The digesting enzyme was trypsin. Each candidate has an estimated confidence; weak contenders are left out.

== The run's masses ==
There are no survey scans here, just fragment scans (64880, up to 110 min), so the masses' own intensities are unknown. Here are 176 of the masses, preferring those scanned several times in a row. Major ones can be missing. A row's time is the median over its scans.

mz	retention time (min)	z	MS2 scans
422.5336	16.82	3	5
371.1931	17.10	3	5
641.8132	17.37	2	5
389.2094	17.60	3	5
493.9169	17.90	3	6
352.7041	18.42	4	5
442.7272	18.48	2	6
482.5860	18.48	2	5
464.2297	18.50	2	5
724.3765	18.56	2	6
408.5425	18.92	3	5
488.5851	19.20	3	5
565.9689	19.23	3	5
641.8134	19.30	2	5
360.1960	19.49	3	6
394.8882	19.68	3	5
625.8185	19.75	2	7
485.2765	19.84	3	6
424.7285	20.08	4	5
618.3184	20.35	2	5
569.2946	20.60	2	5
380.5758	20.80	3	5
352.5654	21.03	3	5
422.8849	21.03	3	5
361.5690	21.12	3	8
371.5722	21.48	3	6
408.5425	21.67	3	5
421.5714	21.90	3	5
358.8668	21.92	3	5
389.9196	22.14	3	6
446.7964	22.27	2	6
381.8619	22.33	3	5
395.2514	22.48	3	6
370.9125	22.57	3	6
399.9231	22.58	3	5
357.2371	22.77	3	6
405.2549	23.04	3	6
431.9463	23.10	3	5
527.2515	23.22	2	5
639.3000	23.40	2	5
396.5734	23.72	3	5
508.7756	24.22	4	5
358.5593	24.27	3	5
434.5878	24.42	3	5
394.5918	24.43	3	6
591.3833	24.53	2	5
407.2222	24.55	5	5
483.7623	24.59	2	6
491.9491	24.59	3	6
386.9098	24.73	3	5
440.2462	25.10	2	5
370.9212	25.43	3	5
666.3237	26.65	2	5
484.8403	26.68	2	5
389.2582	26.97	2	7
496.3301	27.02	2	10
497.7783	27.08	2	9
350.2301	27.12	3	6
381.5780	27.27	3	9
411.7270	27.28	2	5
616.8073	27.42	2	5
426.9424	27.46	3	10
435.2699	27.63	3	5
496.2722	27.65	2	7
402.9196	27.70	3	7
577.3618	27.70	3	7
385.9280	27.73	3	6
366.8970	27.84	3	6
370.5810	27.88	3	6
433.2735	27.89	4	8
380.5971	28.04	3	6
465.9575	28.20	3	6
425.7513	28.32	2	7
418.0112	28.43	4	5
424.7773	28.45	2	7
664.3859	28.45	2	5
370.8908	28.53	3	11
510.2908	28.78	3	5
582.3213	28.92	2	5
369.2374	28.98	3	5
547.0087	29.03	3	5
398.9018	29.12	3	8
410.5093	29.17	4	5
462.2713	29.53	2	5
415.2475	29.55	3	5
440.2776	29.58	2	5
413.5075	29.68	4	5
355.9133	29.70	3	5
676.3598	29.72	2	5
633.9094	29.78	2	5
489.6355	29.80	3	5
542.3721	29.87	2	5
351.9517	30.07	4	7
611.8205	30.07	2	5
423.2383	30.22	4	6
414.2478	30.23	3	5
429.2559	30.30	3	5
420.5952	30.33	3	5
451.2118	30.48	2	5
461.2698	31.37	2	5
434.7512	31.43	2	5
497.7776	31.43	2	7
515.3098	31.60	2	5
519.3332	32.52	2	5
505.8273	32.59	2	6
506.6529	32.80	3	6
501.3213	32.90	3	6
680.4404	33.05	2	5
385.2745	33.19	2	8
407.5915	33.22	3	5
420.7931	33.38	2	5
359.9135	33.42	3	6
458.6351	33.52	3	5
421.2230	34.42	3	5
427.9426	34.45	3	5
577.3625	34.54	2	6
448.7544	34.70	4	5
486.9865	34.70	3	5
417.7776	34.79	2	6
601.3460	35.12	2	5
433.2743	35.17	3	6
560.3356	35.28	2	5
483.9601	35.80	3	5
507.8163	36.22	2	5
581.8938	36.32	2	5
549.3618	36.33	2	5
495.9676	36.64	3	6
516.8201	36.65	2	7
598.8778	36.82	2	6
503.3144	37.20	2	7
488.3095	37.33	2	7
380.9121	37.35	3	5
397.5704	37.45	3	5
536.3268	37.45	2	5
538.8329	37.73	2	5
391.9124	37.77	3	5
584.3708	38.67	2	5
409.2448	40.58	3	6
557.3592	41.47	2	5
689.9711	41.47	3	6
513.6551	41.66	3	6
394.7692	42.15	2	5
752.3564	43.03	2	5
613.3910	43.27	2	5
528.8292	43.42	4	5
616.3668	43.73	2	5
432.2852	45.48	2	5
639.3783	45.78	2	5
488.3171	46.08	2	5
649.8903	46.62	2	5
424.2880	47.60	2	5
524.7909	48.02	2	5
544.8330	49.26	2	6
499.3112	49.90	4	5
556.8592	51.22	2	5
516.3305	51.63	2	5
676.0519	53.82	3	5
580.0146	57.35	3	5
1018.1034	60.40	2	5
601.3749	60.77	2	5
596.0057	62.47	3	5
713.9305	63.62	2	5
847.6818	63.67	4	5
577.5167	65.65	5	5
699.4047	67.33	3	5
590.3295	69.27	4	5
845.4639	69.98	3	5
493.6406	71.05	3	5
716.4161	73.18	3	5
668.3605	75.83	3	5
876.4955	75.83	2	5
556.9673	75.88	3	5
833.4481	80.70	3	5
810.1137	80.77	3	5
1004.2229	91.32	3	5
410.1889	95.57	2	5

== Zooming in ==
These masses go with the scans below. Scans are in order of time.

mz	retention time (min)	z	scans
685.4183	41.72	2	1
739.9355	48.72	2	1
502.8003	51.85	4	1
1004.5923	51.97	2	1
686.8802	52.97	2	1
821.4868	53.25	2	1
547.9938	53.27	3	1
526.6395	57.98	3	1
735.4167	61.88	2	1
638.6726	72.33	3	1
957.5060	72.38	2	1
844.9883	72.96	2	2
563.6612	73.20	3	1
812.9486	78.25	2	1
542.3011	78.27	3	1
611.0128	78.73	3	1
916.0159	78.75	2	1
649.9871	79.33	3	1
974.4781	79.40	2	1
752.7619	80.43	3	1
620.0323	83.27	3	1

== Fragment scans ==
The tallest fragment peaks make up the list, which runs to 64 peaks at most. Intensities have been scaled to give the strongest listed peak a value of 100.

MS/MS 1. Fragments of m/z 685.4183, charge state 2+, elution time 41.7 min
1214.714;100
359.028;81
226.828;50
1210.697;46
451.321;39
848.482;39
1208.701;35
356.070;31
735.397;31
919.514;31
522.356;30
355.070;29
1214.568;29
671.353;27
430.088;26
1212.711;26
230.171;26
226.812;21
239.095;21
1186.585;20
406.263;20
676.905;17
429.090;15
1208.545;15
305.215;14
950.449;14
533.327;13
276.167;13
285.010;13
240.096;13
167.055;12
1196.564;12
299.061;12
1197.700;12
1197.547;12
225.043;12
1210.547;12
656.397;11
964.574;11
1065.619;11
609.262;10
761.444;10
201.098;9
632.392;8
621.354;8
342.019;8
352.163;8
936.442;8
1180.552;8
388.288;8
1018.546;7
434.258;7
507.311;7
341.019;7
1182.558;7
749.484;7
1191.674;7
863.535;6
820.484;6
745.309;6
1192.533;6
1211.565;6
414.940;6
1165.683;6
Marked peaks:
mz,ion
451.321,y1
522.356,y2
749.484,y4
863.535,y5
964.574,y6
406.263,b1
507.311,b2
621.354,b3
735.397,b4
848.482,b5
919.514,b6
820.484,a5
676.905,prec-NH3(2+)
305.215,tag ion
Best match: (+304.21)-TTNNLAK(+304.21)
Reliability: confident, 99%

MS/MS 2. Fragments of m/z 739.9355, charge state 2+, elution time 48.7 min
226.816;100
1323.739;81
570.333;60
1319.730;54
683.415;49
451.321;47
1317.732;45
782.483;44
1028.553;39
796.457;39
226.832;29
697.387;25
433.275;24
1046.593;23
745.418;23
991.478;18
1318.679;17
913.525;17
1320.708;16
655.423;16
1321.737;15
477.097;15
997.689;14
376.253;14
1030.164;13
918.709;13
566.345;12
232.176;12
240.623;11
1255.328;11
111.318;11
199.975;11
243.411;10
Marked peaks:
mz,ion
451.321,y1
566.345,y2
697.387,y3
796.457,y4
1046.593,y6
433.275,b2
570.333,b3
683.415,b4
782.483,b5
913.525,b6
1028.553,b7
655.423,a4
Best match: (+304.21)-GAHIVMDK(+304.21)
Reliability: confident, 99%

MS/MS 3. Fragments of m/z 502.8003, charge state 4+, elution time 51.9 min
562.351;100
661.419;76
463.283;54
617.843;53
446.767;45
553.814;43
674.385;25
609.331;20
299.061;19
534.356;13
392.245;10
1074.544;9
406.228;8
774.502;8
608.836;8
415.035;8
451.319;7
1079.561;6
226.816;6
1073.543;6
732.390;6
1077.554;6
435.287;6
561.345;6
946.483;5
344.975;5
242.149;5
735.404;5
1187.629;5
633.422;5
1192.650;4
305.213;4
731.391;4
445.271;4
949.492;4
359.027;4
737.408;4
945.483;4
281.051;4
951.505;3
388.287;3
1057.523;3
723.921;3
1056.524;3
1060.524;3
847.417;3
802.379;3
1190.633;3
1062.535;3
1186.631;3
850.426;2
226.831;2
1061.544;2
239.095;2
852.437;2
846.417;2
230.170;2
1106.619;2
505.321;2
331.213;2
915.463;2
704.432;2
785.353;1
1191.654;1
Marked peaks:
mz,ion
451.319,y1
446.767,y5(2+)
1106.619,y7
553.814,y7(2+)
617.843,y8(2+)
674.385,y9(2+)
723.921,y10(2+)
392.245,b1
463.283,b2
562.351,b3
661.419,b4
774.502,b5
704.432,y3-NH3
608.836,y8-H2O(2+)
609.331,y8-NH3(2+)
445.271,b2-H2O
435.287,a2
534.356,a3
633.422,a4
242.149,int. IQ
305.213,tag ion
Best match: (+304.21)-SAVVIQVDGNNRK(+304.21)
Reliability: confident, 99%

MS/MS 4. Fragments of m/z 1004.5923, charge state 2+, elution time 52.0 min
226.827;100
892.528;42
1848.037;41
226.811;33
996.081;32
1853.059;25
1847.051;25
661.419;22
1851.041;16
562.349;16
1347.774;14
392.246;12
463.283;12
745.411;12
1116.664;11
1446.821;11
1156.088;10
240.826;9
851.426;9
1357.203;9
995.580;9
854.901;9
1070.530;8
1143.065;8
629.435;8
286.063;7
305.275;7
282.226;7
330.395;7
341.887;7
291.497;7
Same neutral mass as scan 3, in a different charge state and at about the same time. Recurring here: that scan's b1, b2, b3 and b4.
Marked peaks:
mz,ion
892.528,y5
1347.774,y9
1446.821,y10
392.246,b1
463.283,b2
562.349,b3
661.419,b4
1116.664,b8
995.580,prec-H2O(2+)
996.081,prec-NH3(2+)
Best match: (+304.21)-SAVVIQVDGNNRK(+304.21)
Reliability: probable, 90%

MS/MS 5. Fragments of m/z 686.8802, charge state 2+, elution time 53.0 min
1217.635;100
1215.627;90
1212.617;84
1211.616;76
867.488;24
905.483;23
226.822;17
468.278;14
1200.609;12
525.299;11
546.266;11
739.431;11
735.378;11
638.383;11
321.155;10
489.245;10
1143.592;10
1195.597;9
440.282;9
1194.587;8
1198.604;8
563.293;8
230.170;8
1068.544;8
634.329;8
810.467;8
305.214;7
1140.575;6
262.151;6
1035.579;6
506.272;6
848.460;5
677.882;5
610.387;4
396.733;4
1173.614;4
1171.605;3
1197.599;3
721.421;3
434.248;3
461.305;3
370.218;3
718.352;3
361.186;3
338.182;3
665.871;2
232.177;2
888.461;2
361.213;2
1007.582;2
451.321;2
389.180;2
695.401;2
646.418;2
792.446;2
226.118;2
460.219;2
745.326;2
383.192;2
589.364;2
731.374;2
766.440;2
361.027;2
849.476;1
Marked peaks:
mz,ion
338.182,y2
506.272,y4
563.293,y5
634.329,y6
735.378,y7
848.460,y8
905.483,y9
468.278,b1
525.299,b2
638.383,b3
739.431,b4
810.467,b5
867.488,b6
1035.579,b8
321.155,y2-NH3
489.245,y4-NH3
546.266,y5-NH3
718.352,y7-NH3
888.461,y9-NH3
721.421,b4-H2O
849.476,b6-H2O
440.282,a1
610.387,a3
1007.582,a8
677.882,prec-H2O(2+)
226.118,int. AGP
389.180,int. GPAY
305.214,tag ion
Best match: (+304.21)-YGITAGPAYR
Reliability: probable, 85%
Runners-up: (+304.21)-YGLTAGPAYR [unlikely, 15%]
Mass alone cannot separate the I and L versions.

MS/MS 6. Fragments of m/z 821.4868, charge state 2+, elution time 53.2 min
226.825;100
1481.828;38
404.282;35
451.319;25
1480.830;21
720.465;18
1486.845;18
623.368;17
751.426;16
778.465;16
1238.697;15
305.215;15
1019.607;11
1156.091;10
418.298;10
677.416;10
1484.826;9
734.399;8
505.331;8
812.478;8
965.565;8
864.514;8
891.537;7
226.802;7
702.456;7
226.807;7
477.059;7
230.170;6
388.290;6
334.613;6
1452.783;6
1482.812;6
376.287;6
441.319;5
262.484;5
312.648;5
Marked peaks:
mz,ion
451.319,y1
623.368,y3
751.426,y4
864.514,y5
965.565,y6
1238.697,y9
404.282,b1
505.331,b2
677.416,b4
778.465,b5
891.537,b6
1019.607,b7
734.399,y4-NH3
376.287,a1
812.478,prec-H2O(2+)
305.215,tag ion
Best match: (+304.21)-VTTATLQGDK(+304.21)
Reliability: confident, 99%

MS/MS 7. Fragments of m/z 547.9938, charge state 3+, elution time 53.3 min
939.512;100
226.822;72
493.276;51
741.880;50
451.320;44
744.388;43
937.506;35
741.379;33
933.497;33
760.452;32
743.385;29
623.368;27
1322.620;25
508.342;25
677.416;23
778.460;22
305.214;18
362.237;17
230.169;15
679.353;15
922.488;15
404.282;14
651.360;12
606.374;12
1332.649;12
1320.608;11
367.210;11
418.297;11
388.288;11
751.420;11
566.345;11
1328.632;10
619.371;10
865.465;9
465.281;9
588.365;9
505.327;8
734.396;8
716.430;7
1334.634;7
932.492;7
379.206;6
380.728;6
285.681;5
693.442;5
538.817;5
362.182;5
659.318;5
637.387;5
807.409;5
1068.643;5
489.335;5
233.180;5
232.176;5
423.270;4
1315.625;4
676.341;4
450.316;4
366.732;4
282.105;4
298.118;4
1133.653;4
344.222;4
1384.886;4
The same neutral mass as scan 6, in a different charge state and at about the same time. Shared peaks include that scan's b1, b2, b4, b5, y1, y3 and y4.
Marked peaks:
mz,ion
451.320,y1
566.345,y2
623.368,y3
751.420,y4
404.282,b1
505.327,b2
606.374,b3
677.416,b4
778.460,b5
734.396,y4-NH3
367.210,y4-H2O(2+)
588.365,b3-H2O
760.452,b5-H2O
305.214,tag ion
Best match: (+304.21)-VTTATLQGDK(+304.21)
Reliability: confident, 99%

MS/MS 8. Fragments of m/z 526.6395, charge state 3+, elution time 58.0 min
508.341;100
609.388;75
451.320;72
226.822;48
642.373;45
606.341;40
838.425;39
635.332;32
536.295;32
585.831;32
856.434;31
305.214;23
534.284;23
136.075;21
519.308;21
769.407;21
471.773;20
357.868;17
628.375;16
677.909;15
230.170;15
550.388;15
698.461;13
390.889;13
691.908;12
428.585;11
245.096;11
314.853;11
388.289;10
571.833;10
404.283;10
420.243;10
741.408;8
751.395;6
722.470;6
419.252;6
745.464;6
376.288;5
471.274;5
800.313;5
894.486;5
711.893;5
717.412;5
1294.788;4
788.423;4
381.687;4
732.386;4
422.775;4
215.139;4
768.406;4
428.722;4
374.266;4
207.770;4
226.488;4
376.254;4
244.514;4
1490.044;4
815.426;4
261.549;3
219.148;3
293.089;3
Marked peaks:
mz,ion
451.320,y1
508.341,y2
609.388,y3
722.470,y4
404.283,b1
519.308,b2
606.341,b3
769.407,b4
856.434,b5
751.395,b4-H2O
838.425,b5-H2O
376.288,a1
741.408,a4
215.139,int. IT
136.075,imm. Y
305.214,tag ion
Best match: (+304.21)-VDSYSITGK(+304.21)
Reliability: confident, 99%

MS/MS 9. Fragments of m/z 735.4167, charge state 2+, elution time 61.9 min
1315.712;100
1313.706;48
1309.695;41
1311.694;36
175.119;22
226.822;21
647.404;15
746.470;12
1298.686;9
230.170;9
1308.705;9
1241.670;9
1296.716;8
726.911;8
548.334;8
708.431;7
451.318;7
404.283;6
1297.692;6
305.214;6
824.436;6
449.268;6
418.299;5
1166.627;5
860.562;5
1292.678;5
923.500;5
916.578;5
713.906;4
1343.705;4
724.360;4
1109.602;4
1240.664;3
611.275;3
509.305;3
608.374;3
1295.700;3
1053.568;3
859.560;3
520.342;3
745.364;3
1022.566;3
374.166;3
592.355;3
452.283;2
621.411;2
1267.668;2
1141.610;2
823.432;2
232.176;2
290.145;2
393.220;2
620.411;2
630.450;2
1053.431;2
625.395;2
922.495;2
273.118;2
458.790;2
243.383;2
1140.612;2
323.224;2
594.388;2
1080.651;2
Marked peaks:
mz,ion
175.119,y1
290.145,y2
611.275,y5
724.360,y6
823.432,y7
922.495,y8
449.268,b2
548.334,b3
647.404,b4
746.470,b5
859.560,b6
916.578,b7
1295.700,b10
273.118,y2-NH3
374.166,y3-NH3
520.342,a3
726.911,prec-NH3(2+)
305.214,tag ion
Best match: (+304.21)-GSVVVLGYTDR
Reliability: confident, 99%

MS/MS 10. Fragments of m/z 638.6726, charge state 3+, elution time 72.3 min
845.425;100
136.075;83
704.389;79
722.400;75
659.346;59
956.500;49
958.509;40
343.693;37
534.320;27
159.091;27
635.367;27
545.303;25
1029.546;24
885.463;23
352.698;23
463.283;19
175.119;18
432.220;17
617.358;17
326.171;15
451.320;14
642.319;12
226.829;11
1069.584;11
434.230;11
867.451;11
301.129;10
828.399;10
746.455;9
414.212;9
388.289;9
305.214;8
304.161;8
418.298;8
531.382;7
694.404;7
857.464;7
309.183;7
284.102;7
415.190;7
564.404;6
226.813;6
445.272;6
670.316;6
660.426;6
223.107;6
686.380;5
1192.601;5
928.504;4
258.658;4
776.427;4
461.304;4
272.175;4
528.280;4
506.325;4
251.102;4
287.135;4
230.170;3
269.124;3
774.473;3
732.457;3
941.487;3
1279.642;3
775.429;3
Marked peaks:
mz,ion
175.119,y1
304.161,y2
432.220,y3
545.303,y4
659.346,y5
845.425,y6
958.509,y7
1029.546,y8
1192.601,y9
1279.642,y10
463.283,b2
534.320,b3
635.367,b4
722.400,b5
885.463,b6
956.500,b7
1069.584,b8
287.135,y2-NH3
414.212,y3-H2O
415.190,y3-NH3
528.280,y4-NH3
642.319,y5-NH3
828.399,y6-NH3
941.487,y7-NH3
445.272,b2-H2O
617.358,b4-H2O
704.389,b5-H2O
867.451,b6-H2O
506.325,a3
694.404,a5
857.464,a6
928.504,a7
223.107,int. SY-CO
251.102,int. SY
301.129,int. WN
136.075,imm. Y
159.091,imm. W
305.214,tag ion
Best match: (+304.21)-GTATSYAIWNLQER
Reliability: confident, 99%

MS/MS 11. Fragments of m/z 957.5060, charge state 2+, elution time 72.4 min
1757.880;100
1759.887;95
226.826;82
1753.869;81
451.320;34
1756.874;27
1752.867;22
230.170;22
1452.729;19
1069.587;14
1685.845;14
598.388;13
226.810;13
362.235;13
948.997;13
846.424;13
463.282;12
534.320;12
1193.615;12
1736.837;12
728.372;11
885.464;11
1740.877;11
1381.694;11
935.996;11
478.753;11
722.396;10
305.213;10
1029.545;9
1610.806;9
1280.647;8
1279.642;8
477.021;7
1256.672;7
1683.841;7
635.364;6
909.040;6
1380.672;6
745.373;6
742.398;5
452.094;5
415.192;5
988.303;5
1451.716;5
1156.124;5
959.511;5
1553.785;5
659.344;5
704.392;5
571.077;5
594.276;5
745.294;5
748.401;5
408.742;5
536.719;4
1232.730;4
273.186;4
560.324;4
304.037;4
The same neutral mass as scan 10, at another charge and at about the same time. Recurring here: that scan's b3, b4, b5, b6, b8, y5, y8 and y10.
Marked peaks:
mz,ion
659.344,y5
1029.545,y8
1279.642,y10
1380.672,y11
1451.716,y12
362.235,b1
463.282,b2
534.320,b3
635.364,b4
722.396,b5
885.464,b6
1069.587,b8
415.192,y3-NH3
704.392,b5-H2O
948.997,prec-NH3(2+)
305.213,tag ion
1280.647,y10 13C
Best match: (+304.21)-GTATSYAIWNLQER
Reliability: confident, 99%

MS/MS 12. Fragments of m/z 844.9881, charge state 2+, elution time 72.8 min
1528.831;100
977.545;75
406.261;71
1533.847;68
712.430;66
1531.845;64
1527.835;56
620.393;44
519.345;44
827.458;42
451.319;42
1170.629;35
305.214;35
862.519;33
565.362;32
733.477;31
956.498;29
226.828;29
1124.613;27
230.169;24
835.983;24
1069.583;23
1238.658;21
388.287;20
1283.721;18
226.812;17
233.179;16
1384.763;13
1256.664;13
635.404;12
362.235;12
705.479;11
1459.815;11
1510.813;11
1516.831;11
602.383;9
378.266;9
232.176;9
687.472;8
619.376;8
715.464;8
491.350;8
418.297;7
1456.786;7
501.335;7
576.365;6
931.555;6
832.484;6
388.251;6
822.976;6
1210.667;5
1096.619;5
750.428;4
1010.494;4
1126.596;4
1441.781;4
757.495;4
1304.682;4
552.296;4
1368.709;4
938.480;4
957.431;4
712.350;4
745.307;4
Marked peaks:
mz,ion
451.319,y1
565.362,y2
712.430,y3
827.458,y4
956.498,y5
1069.583,y6
1170.629,y7
1283.721,y8
406.261,b1
519.345,b2
620.393,b3
733.477,b4
862.519,b5
977.545,b6
1124.613,b7
1238.658,b8
938.480,y5-H2O
501.335,b2-H2O
602.383,b3-H2O
715.464,b4-H2O
378.266,a1
491.350,a2
705.479,a4
1096.619,a7
1210.667,a8
835.983,prec-H2O(2+)
305.214,tag ion
Best match: (+304.21)-TITLEDFNK(+304.21)
Reliability: confident, 99%

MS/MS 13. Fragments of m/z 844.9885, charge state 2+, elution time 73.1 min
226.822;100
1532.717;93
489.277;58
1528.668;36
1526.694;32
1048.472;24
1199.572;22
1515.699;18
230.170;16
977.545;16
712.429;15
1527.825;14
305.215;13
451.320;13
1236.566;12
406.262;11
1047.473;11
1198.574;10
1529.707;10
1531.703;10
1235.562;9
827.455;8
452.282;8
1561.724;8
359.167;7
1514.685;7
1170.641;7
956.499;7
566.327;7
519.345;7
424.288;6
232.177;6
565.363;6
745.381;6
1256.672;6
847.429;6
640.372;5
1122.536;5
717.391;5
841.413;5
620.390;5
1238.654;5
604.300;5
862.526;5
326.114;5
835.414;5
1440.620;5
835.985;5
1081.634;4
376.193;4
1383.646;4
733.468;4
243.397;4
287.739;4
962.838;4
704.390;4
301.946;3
Same precursor as scan 12 and at about the same time. Recurring here: scan 12's b6, b8, y1, y2, y3, y4, y5 and y7.
Marked peaks:
mz,ion
451.320,y1
565.363,y2
712.429,y3
827.455,y4
956.499,y5
1170.641,y7
406.262,b1
519.345,b2
620.390,b3
733.468,b4
862.526,b5
977.545,b6
1238.654,b8
835.985,prec-H2O(2+)
305.215,tag ion
Best match: (+304.21)-TITLEDFNK(+304.21)
Reliability: confident, 99%

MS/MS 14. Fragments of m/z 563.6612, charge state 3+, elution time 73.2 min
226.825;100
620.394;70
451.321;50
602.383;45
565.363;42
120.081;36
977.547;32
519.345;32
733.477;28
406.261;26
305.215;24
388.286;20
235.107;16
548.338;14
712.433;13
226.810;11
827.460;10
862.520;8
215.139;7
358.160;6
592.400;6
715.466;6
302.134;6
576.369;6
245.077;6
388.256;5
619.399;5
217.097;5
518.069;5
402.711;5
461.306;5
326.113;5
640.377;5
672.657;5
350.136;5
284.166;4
Same neutral mass as scan 12, in a different charge state and at about the same time. Recurring here: that scan's b3, b4, b5, b6, y1, y2, y3 and y4.
Marked peaks:
mz,ion
451.321,y1
565.363,y2
712.433,y3
827.460,y4
406.261,b1
519.345,b2
620.394,b3
733.477,b4
862.520,b5
977.547,b6
548.338,y2-NH3
602.383,b3-H2O
715.466,b4-H2O
592.400,a3
215.139,int. IT
245.077,int. ED
358.160,int. LED
120.081,imm. F
305.215,tag ion
Best match: (+304.21)-TITLEDFNK(+304.21)
Reliability: confident, 99%

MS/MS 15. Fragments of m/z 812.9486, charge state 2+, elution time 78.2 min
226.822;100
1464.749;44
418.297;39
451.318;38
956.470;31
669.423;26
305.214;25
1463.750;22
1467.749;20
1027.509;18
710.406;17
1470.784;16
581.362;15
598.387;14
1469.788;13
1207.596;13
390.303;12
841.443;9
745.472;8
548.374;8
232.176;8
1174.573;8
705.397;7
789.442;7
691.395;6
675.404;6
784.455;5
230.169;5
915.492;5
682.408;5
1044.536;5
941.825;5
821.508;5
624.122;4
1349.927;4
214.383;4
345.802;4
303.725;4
Marked peaks:
mz,ion
451.318,y1
598.387,y2
669.423,y3
784.455,y4
915.492,y5
1044.536,y6
1207.596,y7
418.297,b1
581.362,b2
710.406,b3
841.443,b4
956.470,b5
1027.509,b6
1174.573,b7
390.303,a1
682.408,a3
305.214,tag ion
Best match: (+304.21)-LYEMDAFK(+304.21)
Reliability: confident, 99%

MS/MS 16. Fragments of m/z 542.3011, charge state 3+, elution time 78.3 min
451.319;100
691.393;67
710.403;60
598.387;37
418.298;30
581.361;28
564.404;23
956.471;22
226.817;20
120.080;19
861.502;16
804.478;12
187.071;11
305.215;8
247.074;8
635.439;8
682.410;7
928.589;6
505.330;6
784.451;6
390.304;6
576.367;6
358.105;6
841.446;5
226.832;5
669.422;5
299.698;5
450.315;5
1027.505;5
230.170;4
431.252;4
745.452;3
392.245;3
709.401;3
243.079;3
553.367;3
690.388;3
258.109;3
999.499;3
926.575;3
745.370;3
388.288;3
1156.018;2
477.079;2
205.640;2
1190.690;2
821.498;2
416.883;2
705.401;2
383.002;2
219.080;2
The same neutral mass as scan 15, in a different charge state and at about the same time. Shared peaks include that scan's b3, b4, b5, b6, y1, y2, y3 and y4.
Marked peaks:
mz,ion
451.319,y1
598.387,y2
299.698,y2(2+)
669.422,y3
784.451,y4
418.298,b1
581.361,b2
710.403,b3
841.446,b4
956.471,b5
1027.505,b6
390.304,a1
553.367,a2
682.410,a3
187.071,int. DA
219.080,int. MD-CO
247.074,int. MD
120.080,imm. F
305.215,tag ion
Best match: (+304.21)-LYEMDAFK(+304.21)
Reliability: confident, 99%
Likely also present: (+304.21)-SLADIGEALK(+304.21) (3+, m/z 542.33): b2 505.330, y2 564.404, b3 576.367, y3 635.439, b4 691.393, b5 804.478, y5 821.498, b6 861.502

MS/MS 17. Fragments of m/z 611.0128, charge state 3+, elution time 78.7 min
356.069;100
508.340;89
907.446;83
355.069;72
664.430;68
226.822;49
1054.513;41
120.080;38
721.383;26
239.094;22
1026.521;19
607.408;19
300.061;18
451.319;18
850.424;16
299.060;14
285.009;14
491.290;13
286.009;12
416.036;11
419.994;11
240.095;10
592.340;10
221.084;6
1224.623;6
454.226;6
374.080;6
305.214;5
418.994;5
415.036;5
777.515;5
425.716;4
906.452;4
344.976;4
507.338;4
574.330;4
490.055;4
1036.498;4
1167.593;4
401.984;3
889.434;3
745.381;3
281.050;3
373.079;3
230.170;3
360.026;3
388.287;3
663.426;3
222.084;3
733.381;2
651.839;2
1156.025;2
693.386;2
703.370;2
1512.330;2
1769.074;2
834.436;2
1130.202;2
Marked peaks:
mz,ion
451.319,y1
508.340,y2
607.408,y3
664.430,y4
777.515,y5
491.290,b1
592.340,b2
721.383,b3
850.424,b4
907.446,b5
1054.513,b6
1167.593,b7
1224.623,b8
574.330,b2-H2O
703.370,b3-H2O
889.434,b5-H2O
1036.498,b6-H2O
693.386,a3
1026.521,a6
120.080,imm. F
305.214,tag ion
Best match: (+304.21)-WTEEGFIGVGK(+304.21)
Reliability: confident, 99%

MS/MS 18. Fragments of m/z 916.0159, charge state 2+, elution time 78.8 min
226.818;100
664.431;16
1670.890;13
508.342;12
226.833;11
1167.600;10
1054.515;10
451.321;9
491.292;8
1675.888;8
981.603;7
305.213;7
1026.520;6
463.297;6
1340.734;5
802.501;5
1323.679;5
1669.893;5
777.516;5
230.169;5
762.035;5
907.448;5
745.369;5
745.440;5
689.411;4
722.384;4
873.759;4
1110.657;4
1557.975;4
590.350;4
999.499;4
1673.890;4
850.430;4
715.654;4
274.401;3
The same neutral mass as scan 17, in a different charge state and at about the same time. Shared peaks include scan 17's b4, b5, b6, b7, y1, y2, y4 and y5.
Marked peaks:
mz,ion
451.321,y1
508.342,y2
664.431,y4
777.516,y5
981.603,y7
1110.657,y8
1340.734,y10
491.292,b1
850.430,b4
907.448,b5
1054.515,b6
1167.600,b7
1323.679,b9
463.297,a1
1026.520,a6
305.213,tag ion
Best match: (+304.21)-WTEEGFIGVGK(+304.21)
Reliability: confident, 99%

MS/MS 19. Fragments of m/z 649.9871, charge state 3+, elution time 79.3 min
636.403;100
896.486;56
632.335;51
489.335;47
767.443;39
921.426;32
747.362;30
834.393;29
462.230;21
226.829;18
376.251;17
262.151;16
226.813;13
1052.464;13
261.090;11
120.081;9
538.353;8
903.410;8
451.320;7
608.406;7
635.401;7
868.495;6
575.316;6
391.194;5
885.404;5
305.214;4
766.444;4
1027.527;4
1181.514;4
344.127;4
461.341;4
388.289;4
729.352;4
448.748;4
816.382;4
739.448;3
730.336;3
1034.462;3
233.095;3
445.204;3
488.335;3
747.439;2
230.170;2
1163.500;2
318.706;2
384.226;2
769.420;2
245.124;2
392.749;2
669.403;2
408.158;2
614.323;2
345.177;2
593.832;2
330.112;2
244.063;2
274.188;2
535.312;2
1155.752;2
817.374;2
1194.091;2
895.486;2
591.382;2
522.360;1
Marked peaks:
mz,ion
262.151,y2
391.194,y3
462.230,y4
575.316,y5
632.335,y6
747.362,y7
834.393,y8
921.426,y9
1052.464,y10
1181.514,y11
376.251,b1
489.335,b2
636.403,b3
767.443,b4
896.486,b5
1027.527,b6
245.124,y2-NH3
445.204,y4-NH3
614.323,y6-H2O
729.352,y7-H2O
730.336,y7-NH3
816.382,y8-H2O
817.374,y8-NH3
903.410,y9-H2O
1034.462,y10-H2O
1163.500,y11-H2O
461.341,a2
608.406,a3
739.448,a4
868.495,a5
233.095,int. ME-CO
261.090,int. ME
408.158,int. FME
120.081,imm. F
305.214,tag ion
Best match: (+304.21)-ALFMEMSSN(+0.98)GIAESR
Reliability: confident, 99%

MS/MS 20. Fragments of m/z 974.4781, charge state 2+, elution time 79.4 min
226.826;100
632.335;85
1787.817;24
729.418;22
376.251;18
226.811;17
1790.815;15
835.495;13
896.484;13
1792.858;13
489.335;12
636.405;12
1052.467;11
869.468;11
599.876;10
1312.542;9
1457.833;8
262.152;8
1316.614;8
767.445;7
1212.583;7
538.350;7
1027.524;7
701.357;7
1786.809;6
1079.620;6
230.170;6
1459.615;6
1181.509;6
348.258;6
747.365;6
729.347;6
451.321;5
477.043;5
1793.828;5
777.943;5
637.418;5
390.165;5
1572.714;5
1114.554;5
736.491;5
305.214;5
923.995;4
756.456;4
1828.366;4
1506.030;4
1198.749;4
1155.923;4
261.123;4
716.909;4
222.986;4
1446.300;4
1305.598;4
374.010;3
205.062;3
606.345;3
Same neutral mass as scan 19, in a different charge state and at about the same time. Recurring here: scan 19's b4, b5, b6, y2, y6, y7, y10 and y11.
Marked peaks:
mz,ion
262.152,y2
632.335,y6
747.365,y7
1052.467,y10
1181.509,y11
1312.542,y12
1459.615,y13
1572.714,y14
376.251,b1
489.335,b2
636.405,b3
767.445,b4
896.484,b5
1027.524,b6
1114.554,b7
1316.614,b9
729.347,y7-H2O
348.258,a1
305.214,tag ion
Best match: (+304.21)-ALFMEMSSN(+0.98)GIAESR
Reliability: confident, 99%

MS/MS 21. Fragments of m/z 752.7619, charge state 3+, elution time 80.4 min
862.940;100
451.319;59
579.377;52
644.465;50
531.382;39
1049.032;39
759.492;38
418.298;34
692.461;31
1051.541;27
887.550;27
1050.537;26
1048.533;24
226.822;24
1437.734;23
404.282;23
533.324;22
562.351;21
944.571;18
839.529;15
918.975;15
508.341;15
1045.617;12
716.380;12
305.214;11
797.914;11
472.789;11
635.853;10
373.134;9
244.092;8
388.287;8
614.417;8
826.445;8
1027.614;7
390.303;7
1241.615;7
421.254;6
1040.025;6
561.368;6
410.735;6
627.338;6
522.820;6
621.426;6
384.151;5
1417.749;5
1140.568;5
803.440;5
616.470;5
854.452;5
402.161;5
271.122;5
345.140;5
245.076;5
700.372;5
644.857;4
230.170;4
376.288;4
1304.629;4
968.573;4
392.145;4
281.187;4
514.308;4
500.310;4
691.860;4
Marked peaks:
mz,ion
451.319,y1
579.377,y2
692.461,y3
839.529,y4
968.573,y5
418.298,b1
531.382,b2
644.465,b3
759.492,b4
887.550,b5
944.571,b6
1045.617,b7
1417.749,b10
561.368,y2-H2O
562.351,y2-NH3
854.452,y12-H2O(2+)
1027.614,b7-H2O
390.303,a1
616.470,a3
244.092,int. DQ
245.076,int. DE
345.140,int. TQD
373.134,int. QDE
392.145,int. DEF
402.161,int. DQGT
305.214,tag ion
Best match: (+304.21)-ILIDQGTQDEFLQK(+304.21)
Reliability: confident, 99%
Likely also present: (+304.21)-IDMRPVTNAEYLEFVR (3+, m/z 753.07): y3 421.254, b2 533.324, y6 826.445, y9 1140.568, y10 1241.615, y12 1437.734

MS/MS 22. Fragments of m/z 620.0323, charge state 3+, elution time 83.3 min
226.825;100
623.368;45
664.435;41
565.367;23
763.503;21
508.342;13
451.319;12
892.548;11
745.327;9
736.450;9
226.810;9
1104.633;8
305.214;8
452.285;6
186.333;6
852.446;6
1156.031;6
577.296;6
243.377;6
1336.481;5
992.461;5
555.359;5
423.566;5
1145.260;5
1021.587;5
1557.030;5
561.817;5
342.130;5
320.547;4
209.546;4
Marked peaks:
mz,ion
451.319,y1
508.342,y2
623.368,y3
736.450,y4
452.285,b1
565.367,b2
664.435,b3
763.503,b4
892.548,b5
1021.587,b6
1104.633,b7-H2O
305.214,tag ion
Best match: (+304.21)-FLVVEETIN(+0.98)GK(+304.21)
Reliability: probable, 90%

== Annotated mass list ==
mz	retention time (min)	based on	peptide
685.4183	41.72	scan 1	(+304.21)-TTNNLAK(+304.21)
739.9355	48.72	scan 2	(+304.21)-GAHIVMDK(+304.21)
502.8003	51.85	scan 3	(+304.21)-SAVVIQVDGNNRK(+304.21)
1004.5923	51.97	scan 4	(+304.21)-SAVVIQVDGNNRK(+304.21)
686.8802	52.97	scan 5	(+304.21)-YGITAGPAYR
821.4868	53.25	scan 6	(+304.21)-VTTATLQGDK(+304.21)
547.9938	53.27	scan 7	(+304.21)-VTTATLQGDK(+304.21)
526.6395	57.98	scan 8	(+304.21)-VDSYSITGK(+304.21)
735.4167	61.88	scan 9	(+304.21)-GSVVVLGYTDR
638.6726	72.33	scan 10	(+304.21)-GTATSYAIWNLQER
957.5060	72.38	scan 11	(+304.21)-GTATSYAIWNLQER
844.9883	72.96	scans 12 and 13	(+304.21)-TITLEDFNK(+304.21)
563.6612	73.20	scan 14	(+304.21)-TITLEDFNK(+304.21)
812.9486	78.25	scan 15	(+304.21)-LYEMDAFK(+304.21)
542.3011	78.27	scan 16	(+304.21)-LYEMDAFK(+304.21)
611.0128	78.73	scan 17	(+304.21)-WTEEGFIGVGK(+304.21)
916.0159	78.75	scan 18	(+304.21)-WTEEGFIGVGK(+304.21)
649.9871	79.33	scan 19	(+304.21)-ALFMEMSSN(+0.98)GIAESR
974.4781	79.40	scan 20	(+304.21)-ALFMEMSSN(+0.98)GIAESR
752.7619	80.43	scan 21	(+304.21)-ILIDQGTQDEFLQK(+304.21)
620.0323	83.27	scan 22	(+304.21)-FLVVEETIN(+0.98)GK(+304.21)